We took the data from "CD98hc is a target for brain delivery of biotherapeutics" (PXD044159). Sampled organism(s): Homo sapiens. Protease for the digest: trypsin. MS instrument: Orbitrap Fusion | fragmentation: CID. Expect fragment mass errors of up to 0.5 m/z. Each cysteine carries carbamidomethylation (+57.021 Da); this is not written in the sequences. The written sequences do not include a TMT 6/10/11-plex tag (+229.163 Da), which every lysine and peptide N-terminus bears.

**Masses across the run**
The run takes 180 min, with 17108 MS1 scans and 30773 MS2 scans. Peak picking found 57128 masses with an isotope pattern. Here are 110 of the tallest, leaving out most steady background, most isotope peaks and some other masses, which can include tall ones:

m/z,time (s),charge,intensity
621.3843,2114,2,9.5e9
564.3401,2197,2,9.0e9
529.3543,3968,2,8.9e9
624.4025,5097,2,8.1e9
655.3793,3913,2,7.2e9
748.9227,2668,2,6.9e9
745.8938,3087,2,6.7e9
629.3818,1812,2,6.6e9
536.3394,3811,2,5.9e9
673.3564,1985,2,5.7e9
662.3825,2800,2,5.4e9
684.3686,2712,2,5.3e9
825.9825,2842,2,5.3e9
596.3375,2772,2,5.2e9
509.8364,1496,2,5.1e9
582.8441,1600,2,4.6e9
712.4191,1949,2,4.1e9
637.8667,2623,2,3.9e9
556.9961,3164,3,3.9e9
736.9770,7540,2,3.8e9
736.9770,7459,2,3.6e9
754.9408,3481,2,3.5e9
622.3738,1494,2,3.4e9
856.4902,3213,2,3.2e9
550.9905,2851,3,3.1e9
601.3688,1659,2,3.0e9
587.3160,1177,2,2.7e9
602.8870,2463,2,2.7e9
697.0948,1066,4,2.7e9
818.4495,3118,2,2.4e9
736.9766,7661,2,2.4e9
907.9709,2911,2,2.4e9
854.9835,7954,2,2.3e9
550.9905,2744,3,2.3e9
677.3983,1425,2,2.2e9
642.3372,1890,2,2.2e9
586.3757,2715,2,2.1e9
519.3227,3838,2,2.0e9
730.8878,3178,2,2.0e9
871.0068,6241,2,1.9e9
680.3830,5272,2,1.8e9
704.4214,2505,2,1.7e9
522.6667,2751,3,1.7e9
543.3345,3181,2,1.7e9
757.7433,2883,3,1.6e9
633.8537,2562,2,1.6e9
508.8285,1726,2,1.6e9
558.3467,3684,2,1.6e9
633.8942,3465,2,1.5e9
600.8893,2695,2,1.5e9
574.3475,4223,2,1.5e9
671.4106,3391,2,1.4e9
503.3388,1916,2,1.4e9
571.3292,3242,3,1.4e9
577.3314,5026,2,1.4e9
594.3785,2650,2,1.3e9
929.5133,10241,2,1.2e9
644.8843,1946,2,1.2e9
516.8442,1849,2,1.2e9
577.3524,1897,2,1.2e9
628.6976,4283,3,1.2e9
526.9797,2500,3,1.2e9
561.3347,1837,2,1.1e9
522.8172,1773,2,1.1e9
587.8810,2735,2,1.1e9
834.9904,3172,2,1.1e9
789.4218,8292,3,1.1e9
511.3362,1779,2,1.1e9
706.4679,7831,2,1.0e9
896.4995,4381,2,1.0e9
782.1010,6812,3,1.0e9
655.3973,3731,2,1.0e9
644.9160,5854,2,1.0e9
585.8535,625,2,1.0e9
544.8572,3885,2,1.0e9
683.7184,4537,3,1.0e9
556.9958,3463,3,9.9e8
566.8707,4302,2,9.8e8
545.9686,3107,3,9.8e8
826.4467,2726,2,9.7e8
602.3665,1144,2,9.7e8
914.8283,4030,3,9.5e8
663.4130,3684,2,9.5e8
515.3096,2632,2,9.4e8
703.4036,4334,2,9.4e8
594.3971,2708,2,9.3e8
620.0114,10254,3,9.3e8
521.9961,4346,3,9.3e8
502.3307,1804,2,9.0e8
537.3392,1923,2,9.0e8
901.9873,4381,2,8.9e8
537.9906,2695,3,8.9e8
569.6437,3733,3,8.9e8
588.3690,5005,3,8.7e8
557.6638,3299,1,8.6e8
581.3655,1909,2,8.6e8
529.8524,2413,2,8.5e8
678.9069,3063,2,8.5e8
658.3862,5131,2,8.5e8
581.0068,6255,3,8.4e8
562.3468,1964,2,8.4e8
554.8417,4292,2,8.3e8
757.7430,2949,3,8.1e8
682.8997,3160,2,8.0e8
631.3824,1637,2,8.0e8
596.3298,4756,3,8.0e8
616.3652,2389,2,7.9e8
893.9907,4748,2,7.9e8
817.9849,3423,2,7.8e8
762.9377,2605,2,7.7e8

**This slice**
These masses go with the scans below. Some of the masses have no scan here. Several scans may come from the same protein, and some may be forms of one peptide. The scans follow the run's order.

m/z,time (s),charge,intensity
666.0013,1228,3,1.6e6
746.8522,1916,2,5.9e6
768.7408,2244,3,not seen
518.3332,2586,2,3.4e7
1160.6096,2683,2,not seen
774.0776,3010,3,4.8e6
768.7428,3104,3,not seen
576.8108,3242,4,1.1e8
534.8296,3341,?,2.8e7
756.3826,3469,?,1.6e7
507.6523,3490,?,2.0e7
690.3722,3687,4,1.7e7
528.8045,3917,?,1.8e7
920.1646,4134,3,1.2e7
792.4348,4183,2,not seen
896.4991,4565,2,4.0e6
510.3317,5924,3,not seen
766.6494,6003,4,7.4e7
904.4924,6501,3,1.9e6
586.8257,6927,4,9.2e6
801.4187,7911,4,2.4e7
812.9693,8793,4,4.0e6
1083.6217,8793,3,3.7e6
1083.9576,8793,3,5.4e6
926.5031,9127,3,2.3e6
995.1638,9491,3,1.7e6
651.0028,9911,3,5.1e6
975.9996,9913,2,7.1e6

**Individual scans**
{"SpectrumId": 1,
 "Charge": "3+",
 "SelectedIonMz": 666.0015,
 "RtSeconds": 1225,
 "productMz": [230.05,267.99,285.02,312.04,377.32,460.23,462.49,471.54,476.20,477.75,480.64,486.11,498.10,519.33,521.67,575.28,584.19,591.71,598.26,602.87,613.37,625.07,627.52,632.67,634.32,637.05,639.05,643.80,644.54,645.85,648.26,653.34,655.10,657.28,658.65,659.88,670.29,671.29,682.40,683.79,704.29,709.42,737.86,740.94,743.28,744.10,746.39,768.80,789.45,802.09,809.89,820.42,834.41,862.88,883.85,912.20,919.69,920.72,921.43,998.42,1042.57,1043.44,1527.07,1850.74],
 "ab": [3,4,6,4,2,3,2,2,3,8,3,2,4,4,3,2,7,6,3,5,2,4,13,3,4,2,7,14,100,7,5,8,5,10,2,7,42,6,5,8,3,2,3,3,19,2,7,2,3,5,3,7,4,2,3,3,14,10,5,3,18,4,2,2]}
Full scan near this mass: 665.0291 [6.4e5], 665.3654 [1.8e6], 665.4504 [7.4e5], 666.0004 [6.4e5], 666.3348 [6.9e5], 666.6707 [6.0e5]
Best hit: GPNGDAGRP[Oxidation]GEP[Oxidation]GLMGPR (75%)
From: Collagen alpha-2(I) chain (COL1A2, P08123), if the peptide is right
Assignments: 312.04 = y3-NH3, 460.23 = y4, 477.75 = b8++, 498.10 = b3, 521.67 = y10++, 613.37 = y6-NH3, 627.52 = b11++, 653.34 = b5-NH3, 670.29 = b5, 671.29 = b5 isotope, 683.79 = b12++, 743.28 = y7, 744.10 = y7 isotope, 768.80 = b14++, 834.41 = b15++, 862.88 = b16++, 1042.57 = y10, 1043.44 = y10 isotope

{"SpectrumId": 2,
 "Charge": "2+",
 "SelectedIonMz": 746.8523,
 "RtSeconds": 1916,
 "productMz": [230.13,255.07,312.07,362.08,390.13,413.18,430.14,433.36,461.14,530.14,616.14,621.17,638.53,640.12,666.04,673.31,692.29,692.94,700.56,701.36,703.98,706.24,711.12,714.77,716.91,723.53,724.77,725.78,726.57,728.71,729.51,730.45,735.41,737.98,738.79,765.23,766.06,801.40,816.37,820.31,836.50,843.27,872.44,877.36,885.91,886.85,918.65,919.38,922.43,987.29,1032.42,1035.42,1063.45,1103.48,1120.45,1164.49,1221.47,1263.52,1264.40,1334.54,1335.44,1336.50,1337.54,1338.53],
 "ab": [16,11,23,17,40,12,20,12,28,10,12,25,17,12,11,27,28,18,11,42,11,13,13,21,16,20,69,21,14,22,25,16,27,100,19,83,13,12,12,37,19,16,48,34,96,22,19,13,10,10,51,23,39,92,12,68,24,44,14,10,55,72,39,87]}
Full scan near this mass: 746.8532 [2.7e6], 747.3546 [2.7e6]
Best hit: CACAQGWTGPR (99%)
From: Neurogenic locus notch homolog protein 3 (NOTCH3, Q9UM47)
Assignments: 255.07 = y2-NH3, 362.08 = a1, 390.13 = b1, 413.18 = y4-NH3, 430.14 = y4, 433.36 = a2, 461.14 = b2, 621.17 = b3, 673.31 = y6, 692.29 = b4, 737.98 = precursor-H2O++, 801.40 = y7, 820.31 = b5, 872.44 = y8, 877.36 = b6, 1032.42 = y9, 1035.42 = a7, 1063.45 = b7, 1103.48 = y10, 1164.49 = b8, 1221.47 = b9

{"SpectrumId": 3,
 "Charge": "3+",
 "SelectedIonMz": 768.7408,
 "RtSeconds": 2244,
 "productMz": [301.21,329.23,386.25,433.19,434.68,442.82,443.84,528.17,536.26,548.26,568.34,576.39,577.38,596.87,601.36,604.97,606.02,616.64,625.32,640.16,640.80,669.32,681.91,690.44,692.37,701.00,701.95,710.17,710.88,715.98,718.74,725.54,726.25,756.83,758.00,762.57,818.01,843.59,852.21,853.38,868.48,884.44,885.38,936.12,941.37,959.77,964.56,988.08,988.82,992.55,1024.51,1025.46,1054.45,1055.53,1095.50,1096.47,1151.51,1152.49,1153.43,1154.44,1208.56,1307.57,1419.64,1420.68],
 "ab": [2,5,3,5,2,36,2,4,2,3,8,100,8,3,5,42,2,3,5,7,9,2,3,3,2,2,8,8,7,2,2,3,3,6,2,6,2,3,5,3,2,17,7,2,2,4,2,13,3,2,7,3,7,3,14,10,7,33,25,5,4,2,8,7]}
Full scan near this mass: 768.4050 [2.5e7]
Best hit: TGPP[Oxidation]GPSGISGPP[Oxidation]GP[Oxidation]P[Oxidation]GPAGK (35%)
From: Collagen alpha-2(I) chain (COL1A2, P08123), if the peptide is right
Assignments: 386.25 = y6++, 433.19 = y2, 442.82 = y7++, 568.34 = b11-H2O++, 576.39 = y10++, 601.36 = y4, 604.97 = y11++, 701.95 = b14-H2O++, 710.88 = b14++, 884.44 = y7, 885.38 = y7 isotope, 1054.45 = y9, 1055.53 = y9 isotope, 1151.51 = y10, 1208.56 = y11

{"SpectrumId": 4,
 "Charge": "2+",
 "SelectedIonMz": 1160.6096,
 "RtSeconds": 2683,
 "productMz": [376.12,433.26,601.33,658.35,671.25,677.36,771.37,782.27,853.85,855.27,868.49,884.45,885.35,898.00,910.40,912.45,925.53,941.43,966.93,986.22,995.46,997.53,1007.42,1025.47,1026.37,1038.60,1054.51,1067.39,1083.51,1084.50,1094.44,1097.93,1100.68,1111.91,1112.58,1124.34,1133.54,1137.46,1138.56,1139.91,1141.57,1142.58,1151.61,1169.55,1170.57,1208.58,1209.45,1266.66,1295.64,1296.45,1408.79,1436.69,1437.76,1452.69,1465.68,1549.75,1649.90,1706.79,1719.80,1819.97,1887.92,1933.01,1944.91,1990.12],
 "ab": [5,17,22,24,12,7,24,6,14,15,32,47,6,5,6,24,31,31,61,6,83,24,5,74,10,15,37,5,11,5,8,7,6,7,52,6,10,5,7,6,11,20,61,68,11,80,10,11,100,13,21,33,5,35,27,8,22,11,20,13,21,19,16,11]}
Best hit: TGP[Oxidation]P[Oxidation]GPSGISGPP[Oxidation]GP[Oxidation]P[Oxidation]GPAGK (60%); TGP[Oxidation]P[Oxidation]GPSGISGP[Oxidation]P[Oxidation]GPP[Oxidation]GPAGK (15%)
From: Collagen alpha-2(I) chain (COL1A2, P08123), if the peptide is right
Assignments (first sequence): 376.12 = y1, 433.26 = y2, 601.33 = y4, 658.35 = y5, 671.25 = b5, 771.37 = y6, 853.85 = y17++, 855.27 = b7, 884.45 = y7, 885.35 = y7 isotope, 910.40 = y18++, 912.45 = b8, 941.43 = y8, 966.93 = y19++, 995.46 = y20++, 997.53 = a9, 1007.42 = b9-H2O, 1025.47 = b9, 1026.37 = b9 isotope, 1054.51 = y9, 1094.44 = b10-H2O, 1112.58 = b10, 1133.54 = y10-H2O, 1141.57 = a11, 1169.55 = b11, 1170.57 = b11 isotope, 1208.58 = y11, 1209.45 = y11 isotope, 1266.66 = b12, 1295.64 = y12, 1296.45 = y12 isotope, 1408.79 = y13, 1436.69 = b14, 1437.76 = b14 isotope, 1465.68 = y14, 1549.75 = b15, 1649.90 = y16, 1706.79 = y17, 1719.80 = b17, 1819.97 = y18, 1887.92 = b19, 1933.01 = y19, 1944.91 = b20, 1990.12 = y20

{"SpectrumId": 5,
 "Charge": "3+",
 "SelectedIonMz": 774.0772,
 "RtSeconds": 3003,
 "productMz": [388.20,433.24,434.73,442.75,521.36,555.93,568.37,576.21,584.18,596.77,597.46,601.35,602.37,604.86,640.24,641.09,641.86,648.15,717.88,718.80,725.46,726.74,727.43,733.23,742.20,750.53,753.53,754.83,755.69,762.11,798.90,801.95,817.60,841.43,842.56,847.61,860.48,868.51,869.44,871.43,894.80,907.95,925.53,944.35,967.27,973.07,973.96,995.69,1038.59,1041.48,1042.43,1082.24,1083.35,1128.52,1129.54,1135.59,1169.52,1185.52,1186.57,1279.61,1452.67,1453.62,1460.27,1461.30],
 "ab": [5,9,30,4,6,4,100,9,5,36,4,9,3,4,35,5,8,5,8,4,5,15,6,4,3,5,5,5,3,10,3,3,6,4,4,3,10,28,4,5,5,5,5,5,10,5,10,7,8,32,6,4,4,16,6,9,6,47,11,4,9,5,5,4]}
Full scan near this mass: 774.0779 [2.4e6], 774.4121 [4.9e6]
Best hit: TGP[Oxidation]P[Oxidation]GP[Oxidation]SGISGPP[Oxidation]GPP[Oxidation]GPAGK (70%)
From: Collagen alpha-2(I) chain (COL1A2, P08123), if the peptide is right
Assignments: 388.20 = b2, 433.24 = y2, 434.73 = y7++, 568.37 = y10++, 596.77 = y11++, 601.35 = y4, 602.37 = y4 isotope, 640.24 = y12++, 641.86 = b12++, 717.88 = b14-H2O++, 725.46 = y14++, 726.74 = b14++, 860.48 = b17++, 868.51 = y7, 869.44 = y7 isotope, 871.43 = b7, 925.53 = y8, 967.27 = y19++, 973.07 = b20++, 995.69 = y20++, 1038.59 = y9, 1041.48 = b9, 1042.43 = b9 isotope, 1128.52 = b10, 1129.54 = b10 isotope, 1135.59 = y10, 1185.52 = b11, 1186.57 = b11 isotope, 1279.61 = y12, 1452.67 = b14, 1453.62 = b14 isotope

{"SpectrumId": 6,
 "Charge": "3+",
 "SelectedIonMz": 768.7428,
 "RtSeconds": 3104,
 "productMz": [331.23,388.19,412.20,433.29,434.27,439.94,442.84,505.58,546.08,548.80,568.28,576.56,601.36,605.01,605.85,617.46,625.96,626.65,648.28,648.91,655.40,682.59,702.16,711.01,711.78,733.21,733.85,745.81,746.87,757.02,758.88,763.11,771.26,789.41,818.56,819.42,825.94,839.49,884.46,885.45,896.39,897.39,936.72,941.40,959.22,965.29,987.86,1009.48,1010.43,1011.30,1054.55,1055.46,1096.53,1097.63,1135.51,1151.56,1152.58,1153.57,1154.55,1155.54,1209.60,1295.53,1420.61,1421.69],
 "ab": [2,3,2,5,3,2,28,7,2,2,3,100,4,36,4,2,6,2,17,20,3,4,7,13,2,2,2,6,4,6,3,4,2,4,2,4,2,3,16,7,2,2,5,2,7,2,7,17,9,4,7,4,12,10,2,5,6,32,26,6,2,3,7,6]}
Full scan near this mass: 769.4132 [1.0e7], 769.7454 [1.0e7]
Best hit: TGPP[Oxidation]GPSGISGPP[Oxidation]GP[Oxidation]P[Oxidation]GPAGK (60%); TGPP[Oxidation]GPSGISGPP[Oxidation]GPP[Oxidation]GP[Oxidation]AGK (5%)
From: Collagen alpha-2(I) chain (COL1A2, P08123), if the peptide is right
Assignments (first sequence): 331.23 = b1, 388.19 = b2, 433.29 = y2, 442.84 = y7++, 548.80 = b10++, 576.56 = y10++, 601.36 = y4, 605.01 = y11++, 625.96 = b12++, 648.28 = y12++, 655.40 = b5, 711.01 = b14++, 839.49 = b7, 884.46 = y7, 885.45 = y7 isotope, 896.39 = b8, 1009.48 = b9, 1010.43 = b9 isotope, 1054.55 = y9, 1055.46 = y9 isotope, 1096.53 = b10, 1097.63 = b10 isotope, 1151.56 = y10, 1153.57 = b11, 1154.55 = b11 isotope, 1295.53 = y12, 1420.61 = b14, 1421.69 = b14 isotope

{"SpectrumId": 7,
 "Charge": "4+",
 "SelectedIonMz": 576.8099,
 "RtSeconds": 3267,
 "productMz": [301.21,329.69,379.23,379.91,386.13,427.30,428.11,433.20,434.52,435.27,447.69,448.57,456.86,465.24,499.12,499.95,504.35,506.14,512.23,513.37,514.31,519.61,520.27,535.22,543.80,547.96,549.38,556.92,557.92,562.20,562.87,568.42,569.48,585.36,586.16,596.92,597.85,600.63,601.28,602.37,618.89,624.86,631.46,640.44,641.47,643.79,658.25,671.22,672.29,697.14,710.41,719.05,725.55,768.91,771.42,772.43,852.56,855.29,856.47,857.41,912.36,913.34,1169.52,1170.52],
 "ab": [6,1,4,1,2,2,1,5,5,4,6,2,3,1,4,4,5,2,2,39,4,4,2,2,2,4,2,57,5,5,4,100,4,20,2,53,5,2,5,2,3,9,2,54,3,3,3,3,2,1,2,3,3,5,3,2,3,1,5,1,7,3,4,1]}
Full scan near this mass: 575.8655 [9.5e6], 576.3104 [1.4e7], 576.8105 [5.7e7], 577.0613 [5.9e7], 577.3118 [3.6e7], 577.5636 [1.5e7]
Best hit: TGP[Oxidation]P[Oxidation]GPSGISGPP[Oxidation]GPP[Oxidation]GPAGK (55%); TGPP[Oxidation]GP[Oxidation]SGISGPP[Oxidation]GPP[Oxidation]GPAGK (15%)
From: Collagen alpha-2(I) chain (COL1A2, P08123), if the peptide is right
Assignments (first sequence): 433.20 = y2, 504.35 = y3, 513.37 = b9++, 556.92 = b10++, 568.42 = y10++, 585.36 = b11++, 596.92 = y11++, 601.28 = y4, 602.37 = y4 isotope, 624.86 = b12-H2O++, 640.44 = y12++, 658.25 = y5, 671.22 = b5, 672.29 = b5 isotope, 725.55 = y14++, 768.91 = y15++, 771.42 = y6, 852.56 = b17++, 912.36 = b8, 913.34 = b8 isotope, 1169.52 = b11, 1170.52 = b11 isotope

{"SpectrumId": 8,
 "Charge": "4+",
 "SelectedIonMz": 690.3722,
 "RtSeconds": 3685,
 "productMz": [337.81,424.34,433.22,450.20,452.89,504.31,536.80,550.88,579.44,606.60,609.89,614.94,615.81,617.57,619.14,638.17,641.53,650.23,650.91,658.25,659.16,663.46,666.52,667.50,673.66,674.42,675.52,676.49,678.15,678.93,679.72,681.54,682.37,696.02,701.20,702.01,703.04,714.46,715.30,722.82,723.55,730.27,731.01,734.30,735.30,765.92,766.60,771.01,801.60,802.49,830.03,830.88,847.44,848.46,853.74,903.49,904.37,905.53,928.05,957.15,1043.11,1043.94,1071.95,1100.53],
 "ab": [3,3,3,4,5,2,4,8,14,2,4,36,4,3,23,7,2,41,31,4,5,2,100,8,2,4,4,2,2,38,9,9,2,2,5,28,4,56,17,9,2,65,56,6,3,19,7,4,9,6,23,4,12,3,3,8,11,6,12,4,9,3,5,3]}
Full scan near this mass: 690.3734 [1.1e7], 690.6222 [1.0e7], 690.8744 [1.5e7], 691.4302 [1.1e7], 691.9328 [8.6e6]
Best hit: GYP[Oxidation]GNIGPVGAAGAP[Oxidation]GPHGPVGP[Oxidation]AGK (65%)
From: Collagen alpha-2(I) chain (COL1A2, P08123), if the peptide is right
Assignments: 433.22 = y2, 450.20 = b2, 504.31 = y3, 550.88 = b9++, 579.44 = b10++, 614.94 = b11++, 617.57 = y4, 619.14 = y19+++, 666.52 = y12++, 674.42 = y5, 678.93 = b13++, 702.01 = y13++, 714.46 = b14++, 730.27 = y14++, 734.30 = b5, 735.30 = b5 isotope, 765.92 = y15++, 801.60 = y16++, 830.03 = y17++, 847.44 = b6, 848.46 = b6 isotope, 904.37 = b7, 905.53 = b7 isotope, 928.05 = y19++, 1043.11 = b21++, 1100.53 = b9

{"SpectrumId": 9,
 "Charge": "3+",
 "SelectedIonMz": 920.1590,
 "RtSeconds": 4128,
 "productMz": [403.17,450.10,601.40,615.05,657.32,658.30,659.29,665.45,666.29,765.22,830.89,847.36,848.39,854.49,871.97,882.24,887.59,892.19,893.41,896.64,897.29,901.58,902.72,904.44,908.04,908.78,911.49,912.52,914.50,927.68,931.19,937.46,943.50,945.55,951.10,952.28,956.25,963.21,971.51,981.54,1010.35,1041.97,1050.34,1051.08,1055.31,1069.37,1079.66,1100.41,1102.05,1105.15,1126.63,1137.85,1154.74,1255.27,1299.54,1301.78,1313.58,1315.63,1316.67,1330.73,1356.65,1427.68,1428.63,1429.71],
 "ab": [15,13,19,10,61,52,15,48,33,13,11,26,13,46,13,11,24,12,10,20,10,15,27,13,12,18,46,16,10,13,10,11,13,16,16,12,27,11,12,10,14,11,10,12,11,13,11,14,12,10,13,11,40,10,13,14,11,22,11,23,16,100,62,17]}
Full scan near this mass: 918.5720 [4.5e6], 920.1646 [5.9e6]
Best hit: GYP[Oxidation]GNIGPVGAAGAP[Oxidation]GP[Oxidation]HGPVGPAGK (30%); GYP[Oxidation]GNIGPVGAAGAP[Oxidation]GPH[Oxidation]GPVGPAGK (5%)
From: Collagen alpha-2(I) chain (COL1A2, P08123), if the peptide is right
Assignments (first sequence): 450.10 = b2, 601.40 = y4, 847.36 = b6, 848.39 = b6 isotope, 854.49 = y7, 904.44 = b7, 911.49 = y8, 912.52 = y8 isotope, 1041.97 = b21-H2O++, 1051.08 = b21++, 1079.66 = b22++, 1154.74 = b24-H2O++ or y24++, 1299.54 = b12, 1356.65 = b13, 1427.68 = b14, 1428.63 = b14 isotope

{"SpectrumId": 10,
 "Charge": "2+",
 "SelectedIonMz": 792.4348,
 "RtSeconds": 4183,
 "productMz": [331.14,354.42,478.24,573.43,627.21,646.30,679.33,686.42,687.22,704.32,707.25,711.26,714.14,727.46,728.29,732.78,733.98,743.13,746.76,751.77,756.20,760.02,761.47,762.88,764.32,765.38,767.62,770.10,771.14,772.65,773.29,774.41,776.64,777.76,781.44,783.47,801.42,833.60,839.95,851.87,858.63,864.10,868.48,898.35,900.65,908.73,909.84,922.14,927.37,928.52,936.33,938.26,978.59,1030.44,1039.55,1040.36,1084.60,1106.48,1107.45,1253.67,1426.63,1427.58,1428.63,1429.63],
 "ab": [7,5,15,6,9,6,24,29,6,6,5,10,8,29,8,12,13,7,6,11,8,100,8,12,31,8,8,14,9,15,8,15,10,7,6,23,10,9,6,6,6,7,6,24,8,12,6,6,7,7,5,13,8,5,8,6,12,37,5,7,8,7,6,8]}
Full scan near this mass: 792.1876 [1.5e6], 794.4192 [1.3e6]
Best hit: TFPAHDYFK (98%)
From: Rab GTPase-activating protein 1 (RABGAP1, Q9Y3P9) (or a close relative)
Assignments: 331.14 = b1, 478.24 = b2, 627.21 = y8++, 646.30 = b4, 686.42 = y3, 801.42 = y4, 898.35 = b6, 938.26 = y5, 1106.48 = y7, 1107.45 = y7 isotope, 1253.67 = y8

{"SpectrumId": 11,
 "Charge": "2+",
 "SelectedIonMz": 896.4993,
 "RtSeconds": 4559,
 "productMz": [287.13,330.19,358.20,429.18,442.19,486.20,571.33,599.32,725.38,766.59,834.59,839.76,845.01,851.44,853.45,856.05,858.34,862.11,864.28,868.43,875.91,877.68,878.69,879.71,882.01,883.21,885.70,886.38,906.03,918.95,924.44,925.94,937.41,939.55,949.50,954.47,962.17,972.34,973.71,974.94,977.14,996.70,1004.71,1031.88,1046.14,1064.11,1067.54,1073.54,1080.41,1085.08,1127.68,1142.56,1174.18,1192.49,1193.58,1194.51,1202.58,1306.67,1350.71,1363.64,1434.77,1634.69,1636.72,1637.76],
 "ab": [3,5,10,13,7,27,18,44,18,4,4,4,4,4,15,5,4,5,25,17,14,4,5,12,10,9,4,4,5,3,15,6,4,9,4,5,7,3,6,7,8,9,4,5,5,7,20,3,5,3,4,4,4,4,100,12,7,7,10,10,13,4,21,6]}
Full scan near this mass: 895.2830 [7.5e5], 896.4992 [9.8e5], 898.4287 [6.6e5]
Best hit: GAAGLP[Oxidation]GVAGAP[Oxidation]GLP[Oxidation]GPR (70%)
From: Collagen alpha-2(I) chain (COL1A2, P08123), if the peptide is right
Assignments: 287.13 = b1, 330.19 = a2, 358.20 = b2, 429.18 = b3, 442.19 = y4, 486.20 = b4, 571.33 = a5, 599.32 = b5, 725.38 = y7, 851.44 = b8-NH3, 853.45 = y9, 868.43 = b8, 924.44 = y10, 939.55 = b9, 996.70 = b10, 1067.54 = b11, 1080.41 = y12, 1193.58 = y13, 1194.51 = y13 isotope, 1306.67 = y14, 1350.71 = b14, 1363.64 = y15, 1434.77 = y16

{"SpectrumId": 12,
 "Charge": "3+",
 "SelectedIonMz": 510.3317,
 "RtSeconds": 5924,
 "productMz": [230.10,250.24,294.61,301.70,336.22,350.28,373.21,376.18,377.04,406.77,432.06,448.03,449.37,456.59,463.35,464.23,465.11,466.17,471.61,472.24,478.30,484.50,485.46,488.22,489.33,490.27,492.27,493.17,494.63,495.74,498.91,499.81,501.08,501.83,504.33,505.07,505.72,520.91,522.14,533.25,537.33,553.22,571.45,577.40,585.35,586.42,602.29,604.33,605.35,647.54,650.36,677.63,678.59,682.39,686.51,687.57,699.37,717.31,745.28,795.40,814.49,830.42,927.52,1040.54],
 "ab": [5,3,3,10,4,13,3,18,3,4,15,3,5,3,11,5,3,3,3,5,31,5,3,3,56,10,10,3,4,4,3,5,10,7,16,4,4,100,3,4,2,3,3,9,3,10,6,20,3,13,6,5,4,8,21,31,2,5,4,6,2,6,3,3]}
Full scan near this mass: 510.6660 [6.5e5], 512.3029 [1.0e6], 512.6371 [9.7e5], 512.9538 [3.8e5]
Best hit: LRAELLDLK (99%)
From: Myogenesis-regulating glycosidase (MYORG, Q6NSJ0)
Assignments: 350.28 = b4++ or y4-H2O++, 376.18 = y1, 377.04 = y1 isotope, 463.35 = b6++, 489.33 = y2, 490.27 = y2 isotope, 504.33 = precursor-H2O+++, 520.91 = b7++, 577.40 = b8++, 586.42 = y3-H2O, 604.33 = y3, 605.35 = y3 isotope, 699.37 = b4, 717.31 = y4, 830.42 = y5, 1040.54 = b7

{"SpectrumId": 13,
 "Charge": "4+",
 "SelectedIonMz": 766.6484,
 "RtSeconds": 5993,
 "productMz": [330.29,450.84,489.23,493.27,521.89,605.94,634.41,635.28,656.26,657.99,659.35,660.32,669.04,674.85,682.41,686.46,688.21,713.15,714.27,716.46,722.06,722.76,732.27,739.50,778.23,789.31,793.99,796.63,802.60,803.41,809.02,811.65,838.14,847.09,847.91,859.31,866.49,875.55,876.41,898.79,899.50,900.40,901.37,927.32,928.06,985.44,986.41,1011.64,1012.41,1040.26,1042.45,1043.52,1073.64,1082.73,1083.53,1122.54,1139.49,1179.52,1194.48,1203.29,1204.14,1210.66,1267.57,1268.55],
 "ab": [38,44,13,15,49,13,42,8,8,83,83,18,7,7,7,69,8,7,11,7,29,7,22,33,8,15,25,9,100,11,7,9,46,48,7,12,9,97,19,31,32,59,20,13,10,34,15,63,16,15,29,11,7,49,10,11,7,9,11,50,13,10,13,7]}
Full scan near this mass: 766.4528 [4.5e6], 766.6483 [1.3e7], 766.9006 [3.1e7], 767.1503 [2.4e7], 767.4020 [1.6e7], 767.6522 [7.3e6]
Best hit: GSDGSVGPVGPAGPIGSAGPP[Oxidation]GFP[Oxidation]GAP[Oxidation]GP[Oxidation]K (35%)
From: Collagen alpha-2(I) chain (COL1A2, P08123), if the peptide is right
Assignments: 330.29 = y4++, 450.84 = y7++, 489.23 = y2 or b3, 605.94 = b12++, 657.99 = y11++, 659.35 = y4, 660.32 = y4 isotope, 686.46 = y12++, 714.27 = b6-H2O, 732.27 = b6, 739.50 = b15++, 789.31 = b7, 793.99 = y15++, 811.65 = b17++, 838.14 = b18-H2O++, 847.09 = b18++, 866.49 = b19-H2O++, 875.55 = b19++, 898.79 = y17++, 900.40 = y7, 901.37 = y7 isotope, 927.32 = y18++, 985.44 = b9, 986.41 = b9 isotope, 1011.64 = y20++, 1040.26 = y21++, 1042.45 = b10, 1043.52 = b10 isotope, 1073.64 = b23-H2O++, 1082.73 = b23++, 1139.49 = b11, 1203.29 = b26++, 1210.66 = b12, 1267.57 = b13, 1268.55 = b13 isotope

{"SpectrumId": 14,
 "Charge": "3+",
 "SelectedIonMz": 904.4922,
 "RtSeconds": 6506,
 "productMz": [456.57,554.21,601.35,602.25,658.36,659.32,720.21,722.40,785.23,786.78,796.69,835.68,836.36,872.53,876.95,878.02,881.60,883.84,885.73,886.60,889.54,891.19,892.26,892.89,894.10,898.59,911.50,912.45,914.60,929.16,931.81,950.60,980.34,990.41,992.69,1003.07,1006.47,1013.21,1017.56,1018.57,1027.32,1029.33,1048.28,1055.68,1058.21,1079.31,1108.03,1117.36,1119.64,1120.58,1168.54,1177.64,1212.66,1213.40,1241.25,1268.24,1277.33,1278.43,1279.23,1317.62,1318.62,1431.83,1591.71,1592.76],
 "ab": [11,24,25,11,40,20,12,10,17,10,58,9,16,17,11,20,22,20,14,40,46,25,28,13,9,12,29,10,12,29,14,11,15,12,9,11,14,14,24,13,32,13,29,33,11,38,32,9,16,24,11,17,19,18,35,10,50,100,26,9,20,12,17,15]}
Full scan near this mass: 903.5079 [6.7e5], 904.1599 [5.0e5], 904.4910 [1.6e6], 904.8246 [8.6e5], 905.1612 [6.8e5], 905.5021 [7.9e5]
Best hit: GYPGN[Deamidated]IGPVGAAGAPGPHGPVGPAGK (45%)
From: Collagen alpha-2(I) chain (COL1A2, P08123), if the peptide is right
Assignments: 601.35 = y4, 602.25 = y4 isotope, 658.36 = y5, 659.32 = y5 isotope, 889.54 = b7, 898.59 = precursor-H2O+++, 911.50 = y8, 912.45 = y8 isotope, 1027.32 = b21++, 1168.54 = b25++, 1213.40 = y25++

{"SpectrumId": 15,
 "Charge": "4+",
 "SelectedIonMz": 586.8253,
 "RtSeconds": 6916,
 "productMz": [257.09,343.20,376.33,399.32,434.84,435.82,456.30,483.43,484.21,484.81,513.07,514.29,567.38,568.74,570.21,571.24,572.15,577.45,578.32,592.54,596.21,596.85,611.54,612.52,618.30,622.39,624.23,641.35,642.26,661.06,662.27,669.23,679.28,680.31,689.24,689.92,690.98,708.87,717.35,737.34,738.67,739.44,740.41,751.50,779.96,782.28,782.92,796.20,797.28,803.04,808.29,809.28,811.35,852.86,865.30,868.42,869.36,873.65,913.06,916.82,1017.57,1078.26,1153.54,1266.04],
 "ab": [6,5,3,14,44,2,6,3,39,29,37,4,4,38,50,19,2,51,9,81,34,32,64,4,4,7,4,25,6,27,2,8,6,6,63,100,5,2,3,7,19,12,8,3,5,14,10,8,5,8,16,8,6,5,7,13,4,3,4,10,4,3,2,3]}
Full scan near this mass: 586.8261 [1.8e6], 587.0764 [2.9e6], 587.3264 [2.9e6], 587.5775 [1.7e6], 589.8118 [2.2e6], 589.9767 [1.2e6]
Best hit: GLP[Oxidation]GVAGAVGEP[Oxidation]GPLGIAGPP[Oxidation]GAR (70%)
From: Collagen alpha-2(I) chain (COL1A2, P08123), if the peptide is right
Assignments: 434.84 = b8++, 484.21 = b9++, 513.07 = y5, 570.21 = y6 or b4, 577.45 = b11++, 596.21 = y13++, 624.23 = y7-NH3, 641.35 = y7, 642.26 = y7 isotope, 661.06 = y14++, 669.23 = b5, 689.24 = y15++, 737.34 = y8-NH3, 738.67 = y16++, 796.20 = b16++, 803.04 = y18++, 811.35 = y9, 868.42 = b8, 869.36 = b8 isotope, 916.82 = y21++ or b19++, 1153.54 = b11

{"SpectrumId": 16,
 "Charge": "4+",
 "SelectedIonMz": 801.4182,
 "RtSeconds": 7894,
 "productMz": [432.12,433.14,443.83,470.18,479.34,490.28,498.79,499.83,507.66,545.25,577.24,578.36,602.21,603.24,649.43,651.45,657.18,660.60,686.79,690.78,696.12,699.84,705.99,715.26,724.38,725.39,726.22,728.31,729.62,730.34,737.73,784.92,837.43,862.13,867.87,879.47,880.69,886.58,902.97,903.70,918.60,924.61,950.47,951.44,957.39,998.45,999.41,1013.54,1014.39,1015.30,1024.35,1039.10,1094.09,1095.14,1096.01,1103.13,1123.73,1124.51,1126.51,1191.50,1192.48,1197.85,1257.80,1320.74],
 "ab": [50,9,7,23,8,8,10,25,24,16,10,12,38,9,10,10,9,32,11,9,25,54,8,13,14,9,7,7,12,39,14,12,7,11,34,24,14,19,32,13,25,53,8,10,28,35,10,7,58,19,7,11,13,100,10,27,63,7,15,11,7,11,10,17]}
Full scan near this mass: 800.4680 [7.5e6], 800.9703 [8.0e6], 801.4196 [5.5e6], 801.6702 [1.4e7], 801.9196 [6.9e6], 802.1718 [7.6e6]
Best hit: GPSGEAGTAGP[Oxidation]P[Oxidation]GTP[Oxidation]GPQGLLGAP[Oxidation]GILGLP[Oxidation]GSR (35%)
From: Collagen alpha-2(I) chain (COL1A2, P08123), if the peptide is right
Assignments: 432.12 = y4, 433.14 = y4 isotope, 499.83 = y10++, 545.25 = y5, 602.21 = y6, 603.24 = y6 isotope, 657.18 = b5, 699.84 = b14++, 715.26 = y7, 728.31 = b6, 784.92 = b16++, 837.43 = y18-H2O++, 902.97 = y19++, 957.39 = b9, 998.45 = y10, 999.41 = y10 isotope, 1014.39 = b10, 1015.30 = b10 isotope, 1039.10 = b21++, 1094.09 = b23-H2O++, 1095.14 = y23++, 1103.13 = b23++, 1123.73 = y24++, 1126.51 = y12, 1320.74 = b28-H2O++

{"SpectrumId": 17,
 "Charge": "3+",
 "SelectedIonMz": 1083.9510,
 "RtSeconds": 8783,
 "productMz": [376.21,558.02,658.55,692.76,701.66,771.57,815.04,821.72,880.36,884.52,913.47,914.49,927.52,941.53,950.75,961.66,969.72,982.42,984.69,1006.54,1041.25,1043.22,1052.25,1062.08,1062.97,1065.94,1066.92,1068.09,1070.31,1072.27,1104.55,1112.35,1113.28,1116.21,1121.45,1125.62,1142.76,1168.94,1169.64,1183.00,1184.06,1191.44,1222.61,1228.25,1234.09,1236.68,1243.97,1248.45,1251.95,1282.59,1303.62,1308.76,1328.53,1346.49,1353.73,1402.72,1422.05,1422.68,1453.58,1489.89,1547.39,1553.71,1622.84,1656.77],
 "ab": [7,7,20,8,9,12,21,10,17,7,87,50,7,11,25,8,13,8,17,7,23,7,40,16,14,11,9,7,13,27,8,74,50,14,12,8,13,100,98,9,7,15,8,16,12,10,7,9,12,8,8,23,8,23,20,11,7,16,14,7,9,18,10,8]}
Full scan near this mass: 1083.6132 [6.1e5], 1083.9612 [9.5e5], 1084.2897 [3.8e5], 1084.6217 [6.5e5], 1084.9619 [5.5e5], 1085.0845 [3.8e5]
Best hit: DTIVLLCKPEPELNAAIPSAN[Deamidated]PAK (80%)
From: Programmed cell death 6-interacting protein (PDCD6IP, Q8WUM4), if the peptide is right
Assignments: 376.21 = y1, 658.55 = b4, 701.66 = b8++, 771.57 = b5, 884.52 = b6, 927.52 = b12++, 1041.25 = b14++, 1112.35 = b16++, 1168.94 = b17++, 1169.64 = y10, 1251.95 = b19-H2O++, 1346.49 = y21++, 1353.73 = b21++, 1402.72 = y22++ or b22++, 1453.58 = y23++, 1622.84 = y14

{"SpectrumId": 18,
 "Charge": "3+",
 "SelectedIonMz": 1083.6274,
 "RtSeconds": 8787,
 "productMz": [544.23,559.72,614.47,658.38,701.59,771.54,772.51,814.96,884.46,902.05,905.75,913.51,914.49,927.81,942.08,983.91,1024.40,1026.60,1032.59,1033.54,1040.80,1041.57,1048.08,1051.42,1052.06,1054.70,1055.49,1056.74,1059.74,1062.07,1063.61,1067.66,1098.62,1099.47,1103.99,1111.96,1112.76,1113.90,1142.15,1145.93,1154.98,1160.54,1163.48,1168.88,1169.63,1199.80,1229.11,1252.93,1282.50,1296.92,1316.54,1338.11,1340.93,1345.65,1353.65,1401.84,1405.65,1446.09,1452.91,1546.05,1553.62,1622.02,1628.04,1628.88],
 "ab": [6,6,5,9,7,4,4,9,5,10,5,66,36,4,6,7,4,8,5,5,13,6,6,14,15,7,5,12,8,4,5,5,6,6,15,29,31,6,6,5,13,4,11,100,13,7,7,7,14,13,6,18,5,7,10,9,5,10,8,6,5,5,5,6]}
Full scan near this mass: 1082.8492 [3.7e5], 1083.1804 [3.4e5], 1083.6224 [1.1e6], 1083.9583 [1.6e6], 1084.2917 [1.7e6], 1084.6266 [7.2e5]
Best hit: DTIVLLCKPEPELNAAIPSANPAK (99%)
From: Programmed cell death 6-interacting protein (PDCD6IP, Q8WUM4)
Assignments: 544.23 = y3, 658.38 = y4 or b4, 701.59 = b8++, 771.54 = b5, 814.96 = b10++, 884.46 = b6, 913.51 = y7, 914.49 = y7 isotope, 1026.60 = y8, 1067.66 = b15-H2O++, 1111.96 = b16++, 1168.88 = b17++, 1353.65 = b21++, 1401.84 = b8, 1452.91 = y23++, 1622.02 = y14, 1628.04 = b10, 1628.88 = b10 isotope

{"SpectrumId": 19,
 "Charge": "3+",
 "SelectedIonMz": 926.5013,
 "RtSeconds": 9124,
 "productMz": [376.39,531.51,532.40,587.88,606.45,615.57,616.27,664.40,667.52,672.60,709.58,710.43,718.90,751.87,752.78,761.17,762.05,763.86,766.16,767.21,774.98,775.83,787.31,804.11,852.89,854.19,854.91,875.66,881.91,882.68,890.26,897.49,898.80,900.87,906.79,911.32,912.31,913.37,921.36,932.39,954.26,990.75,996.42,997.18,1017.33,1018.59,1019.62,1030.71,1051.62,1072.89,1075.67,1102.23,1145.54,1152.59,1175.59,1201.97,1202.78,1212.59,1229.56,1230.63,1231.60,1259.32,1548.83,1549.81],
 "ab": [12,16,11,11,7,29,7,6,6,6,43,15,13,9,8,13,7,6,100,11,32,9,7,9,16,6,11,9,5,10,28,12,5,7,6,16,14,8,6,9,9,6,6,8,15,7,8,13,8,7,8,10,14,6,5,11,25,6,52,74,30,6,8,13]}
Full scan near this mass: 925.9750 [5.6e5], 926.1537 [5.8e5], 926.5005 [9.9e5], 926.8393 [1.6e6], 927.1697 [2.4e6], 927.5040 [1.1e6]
Best hit: not identified

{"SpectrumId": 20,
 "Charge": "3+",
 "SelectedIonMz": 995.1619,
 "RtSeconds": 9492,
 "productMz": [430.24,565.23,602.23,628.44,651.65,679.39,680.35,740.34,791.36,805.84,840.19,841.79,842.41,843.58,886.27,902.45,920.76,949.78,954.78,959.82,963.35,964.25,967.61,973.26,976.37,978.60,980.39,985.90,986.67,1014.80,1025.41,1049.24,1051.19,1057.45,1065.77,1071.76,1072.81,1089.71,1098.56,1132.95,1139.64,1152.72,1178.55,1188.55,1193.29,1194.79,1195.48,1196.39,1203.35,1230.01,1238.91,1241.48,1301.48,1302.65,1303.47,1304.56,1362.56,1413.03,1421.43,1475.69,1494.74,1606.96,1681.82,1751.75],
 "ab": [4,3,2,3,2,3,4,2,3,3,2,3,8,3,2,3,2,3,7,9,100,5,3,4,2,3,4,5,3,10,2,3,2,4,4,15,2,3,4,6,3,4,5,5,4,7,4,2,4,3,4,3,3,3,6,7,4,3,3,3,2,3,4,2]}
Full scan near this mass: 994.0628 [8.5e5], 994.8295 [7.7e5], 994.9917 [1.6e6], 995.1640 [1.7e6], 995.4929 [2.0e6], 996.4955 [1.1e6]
Best hit: GSIHDFPGFDPN[Deamidated]QDAEALYTAMK (20%); GSIHDFPGFDPNQ[Deamidated]DAEALYTAMK (15%)
From: Annexin A6 (ANXA6, P08133), if the peptide is right
Assignments (first sequence): 679.39 = y4, 842.41 = y5, 843.58 = y5 isotope, 963.35 = y15-H2O++, 1014.80 = b17++, 1071.76 = b18++, 1302.65 = b10, 1304.56 = b22++, 1681.82 = y13

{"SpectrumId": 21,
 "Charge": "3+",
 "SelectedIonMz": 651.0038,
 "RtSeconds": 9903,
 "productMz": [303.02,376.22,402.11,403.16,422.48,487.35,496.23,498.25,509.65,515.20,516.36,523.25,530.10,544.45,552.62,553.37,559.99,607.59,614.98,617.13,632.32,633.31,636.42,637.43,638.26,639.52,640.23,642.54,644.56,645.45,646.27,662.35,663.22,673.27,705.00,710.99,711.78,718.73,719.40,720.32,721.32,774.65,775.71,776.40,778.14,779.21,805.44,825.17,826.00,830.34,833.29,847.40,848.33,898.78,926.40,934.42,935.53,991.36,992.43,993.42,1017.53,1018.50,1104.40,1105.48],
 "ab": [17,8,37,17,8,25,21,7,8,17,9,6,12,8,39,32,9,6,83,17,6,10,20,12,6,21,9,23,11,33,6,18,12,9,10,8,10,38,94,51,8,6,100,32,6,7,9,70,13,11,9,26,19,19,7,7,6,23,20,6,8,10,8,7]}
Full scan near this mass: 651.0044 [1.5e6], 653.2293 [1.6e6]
Best hit: LSDQCTGLQGFLVFH (99%)
From: Tubulin alpha-4A chain (TUBA4A, P68366)
Assignments: 303.02 = y2, 402.11 = y3, 487.35 = b7-H2O++, 496.23 = b7++, 515.20 = y4, 552.62 = b8++, 559.99 = y10++, 636.42 = b10-H2O++, 640.23 = y11++, 645.45 = b10++, 662.35 = y5, 673.27 = b4, 718.73 = b11++, 719.40 = y6, 720.32 = y6 isotope, 775.71 = b12++, 825.17 = b13++, 830.34 = y7-NH3, 833.29 = b5, 847.40 = y7, 934.42 = b6, 991.36 = b7, 1017.53 = y9, 1104.40 = b8, 1105.48 = b8 isotope

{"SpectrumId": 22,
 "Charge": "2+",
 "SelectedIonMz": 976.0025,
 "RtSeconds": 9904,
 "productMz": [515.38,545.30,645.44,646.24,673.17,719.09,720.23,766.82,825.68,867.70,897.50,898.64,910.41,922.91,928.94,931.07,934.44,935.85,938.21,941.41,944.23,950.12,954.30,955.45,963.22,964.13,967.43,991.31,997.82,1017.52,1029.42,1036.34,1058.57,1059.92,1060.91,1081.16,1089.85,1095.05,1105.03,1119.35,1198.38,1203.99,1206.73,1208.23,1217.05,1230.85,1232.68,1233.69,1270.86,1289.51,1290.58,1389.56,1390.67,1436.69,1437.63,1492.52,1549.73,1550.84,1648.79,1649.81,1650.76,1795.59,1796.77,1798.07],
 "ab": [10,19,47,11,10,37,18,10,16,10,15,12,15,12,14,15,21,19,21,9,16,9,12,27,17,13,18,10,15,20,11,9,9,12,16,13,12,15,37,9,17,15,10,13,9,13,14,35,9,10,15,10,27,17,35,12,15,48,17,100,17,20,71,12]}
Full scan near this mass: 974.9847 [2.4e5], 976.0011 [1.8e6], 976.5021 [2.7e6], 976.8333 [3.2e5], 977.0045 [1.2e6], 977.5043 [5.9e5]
Same neutral mass as scan 21, in a different charge state and at about the same time. Recurring here: that scan's b6, b7, y4 and y9.
Best hit: LSDQCTGLQGFLVFH (99%)
From: Tubulin alpha-4A chain (TUBA4A, P68366)
Assignments: 515.38 = y4, 545.30 = b3, 934.44 = b6, 991.31 = b7, 1017.52 = y9, 1232.68 = b9, 1289.51 = b10, 1436.69 = b11, 1549.73 = b12, 1648.79 = b13

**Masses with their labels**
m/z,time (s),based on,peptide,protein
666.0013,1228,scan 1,GPNGDAGRP[Oxidation]GEP[Oxidation]GLMGPR (uncertain),"COL1A2, if the peptide is right"
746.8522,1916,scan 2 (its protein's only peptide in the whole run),CACAQGWTGPR,NOTCH3 (rests on one peptide)
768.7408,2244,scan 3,TGPP[Oxidation]GPSGISGPP[Oxidation]GP[Oxidation]P[Oxidation]GPAGK (only a guess),"COL1A2, if the peptide is right"
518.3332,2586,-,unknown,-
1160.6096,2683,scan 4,TGP[Oxidation]P[Oxidation]GPSGISGPP[Oxidation]GP[Oxidation]P[Oxidation]GPAGK (uncertain),"COL1A2, if the peptide is right"
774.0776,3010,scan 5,TGP[Oxidation]P[Oxidation]GP[Oxidation]SGISGPP[Oxidation]GPP[Oxidation]GPAGK (uncertain),"COL1A2, if the peptide is right"
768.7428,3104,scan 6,TGPP[Oxidation]GPSGISGPP[Oxidation]GP[Oxidation]P[Oxidation]GPAGK (uncertain),"COL1A2, if the peptide is right"
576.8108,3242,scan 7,TGP[Oxidation]P[Oxidation]GPSGISGPP[Oxidation]GPP[Oxidation]GPAGK (uncertain),"COL1A2, if the peptide is right"
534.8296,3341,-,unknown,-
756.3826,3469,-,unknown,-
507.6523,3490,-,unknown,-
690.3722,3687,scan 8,GYP[Oxidation]GNIGPVGAAGAP[Oxidation]GPHGPVGP[Oxidation]AGK (uncertain),"COL1A2, if the peptide is right"
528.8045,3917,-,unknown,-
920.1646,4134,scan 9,GYP[Oxidation]GNIGPVGAAGAP[Oxidation]GP[Oxidation]HGPVGPAGK (only a guess),"COL1A2, if the peptide is right"
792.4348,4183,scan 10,TFPAHDYFK,RABGAP1 (or a close relative)
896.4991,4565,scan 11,GAAGLP[Oxidation]GVAGAP[Oxidation]GLP[Oxidation]GPR (uncertain),"COL1A2, if the peptide is right"
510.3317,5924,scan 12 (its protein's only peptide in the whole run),LRAELLDLK,MYORG (rests on one peptide)
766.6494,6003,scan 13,GSDGSVGPVGPAGPIGSAGPP[Oxidation]GFP[Oxidation]GAP[Oxidation]GP[Oxidation]K (only a guess),"COL1A2, if the peptide is right"
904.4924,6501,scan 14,GYPGN[Deamidated]IGPVGAAGAPGPHGPVGPAGK (only a guess),"COL1A2, if the peptide is right"
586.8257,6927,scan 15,GLP[Oxidation]GVAGAVGEP[Oxidation]GPLGIAGPP[Oxidation]GAR (uncertain),"COL1A2, if the peptide is right"
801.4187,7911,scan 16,GPSGEAGTAGP[Oxidation]P[Oxidation]GTP[Oxidation]GPQGLLGAP[Oxidation]GILGLP[Oxidation]GSR (only a guess),"COL1A2, if the peptide is right"
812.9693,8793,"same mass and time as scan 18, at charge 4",DTIVLLCKPEPELNAAIPSANPAK,PDCD6IP
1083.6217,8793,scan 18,DTIVLLCKPEPELNAAIPSANPAK,PDCD6IP
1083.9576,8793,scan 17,DTIVLLCKPEPELNAAIPSAN[Deamidated]PAK (uncertain),"PDCD6IP, if the peptide is right"
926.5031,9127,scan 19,unknown,-
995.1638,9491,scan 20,GSIHDFPGFDPN[Deamidated]QDAEALYTAMK (only a guess),"ANXA6, if the peptide is right"
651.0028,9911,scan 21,LSDQCTGLQGFLVFH,TUBA4A
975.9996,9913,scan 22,LSDQCTGLQGFLVFH,TUBA4A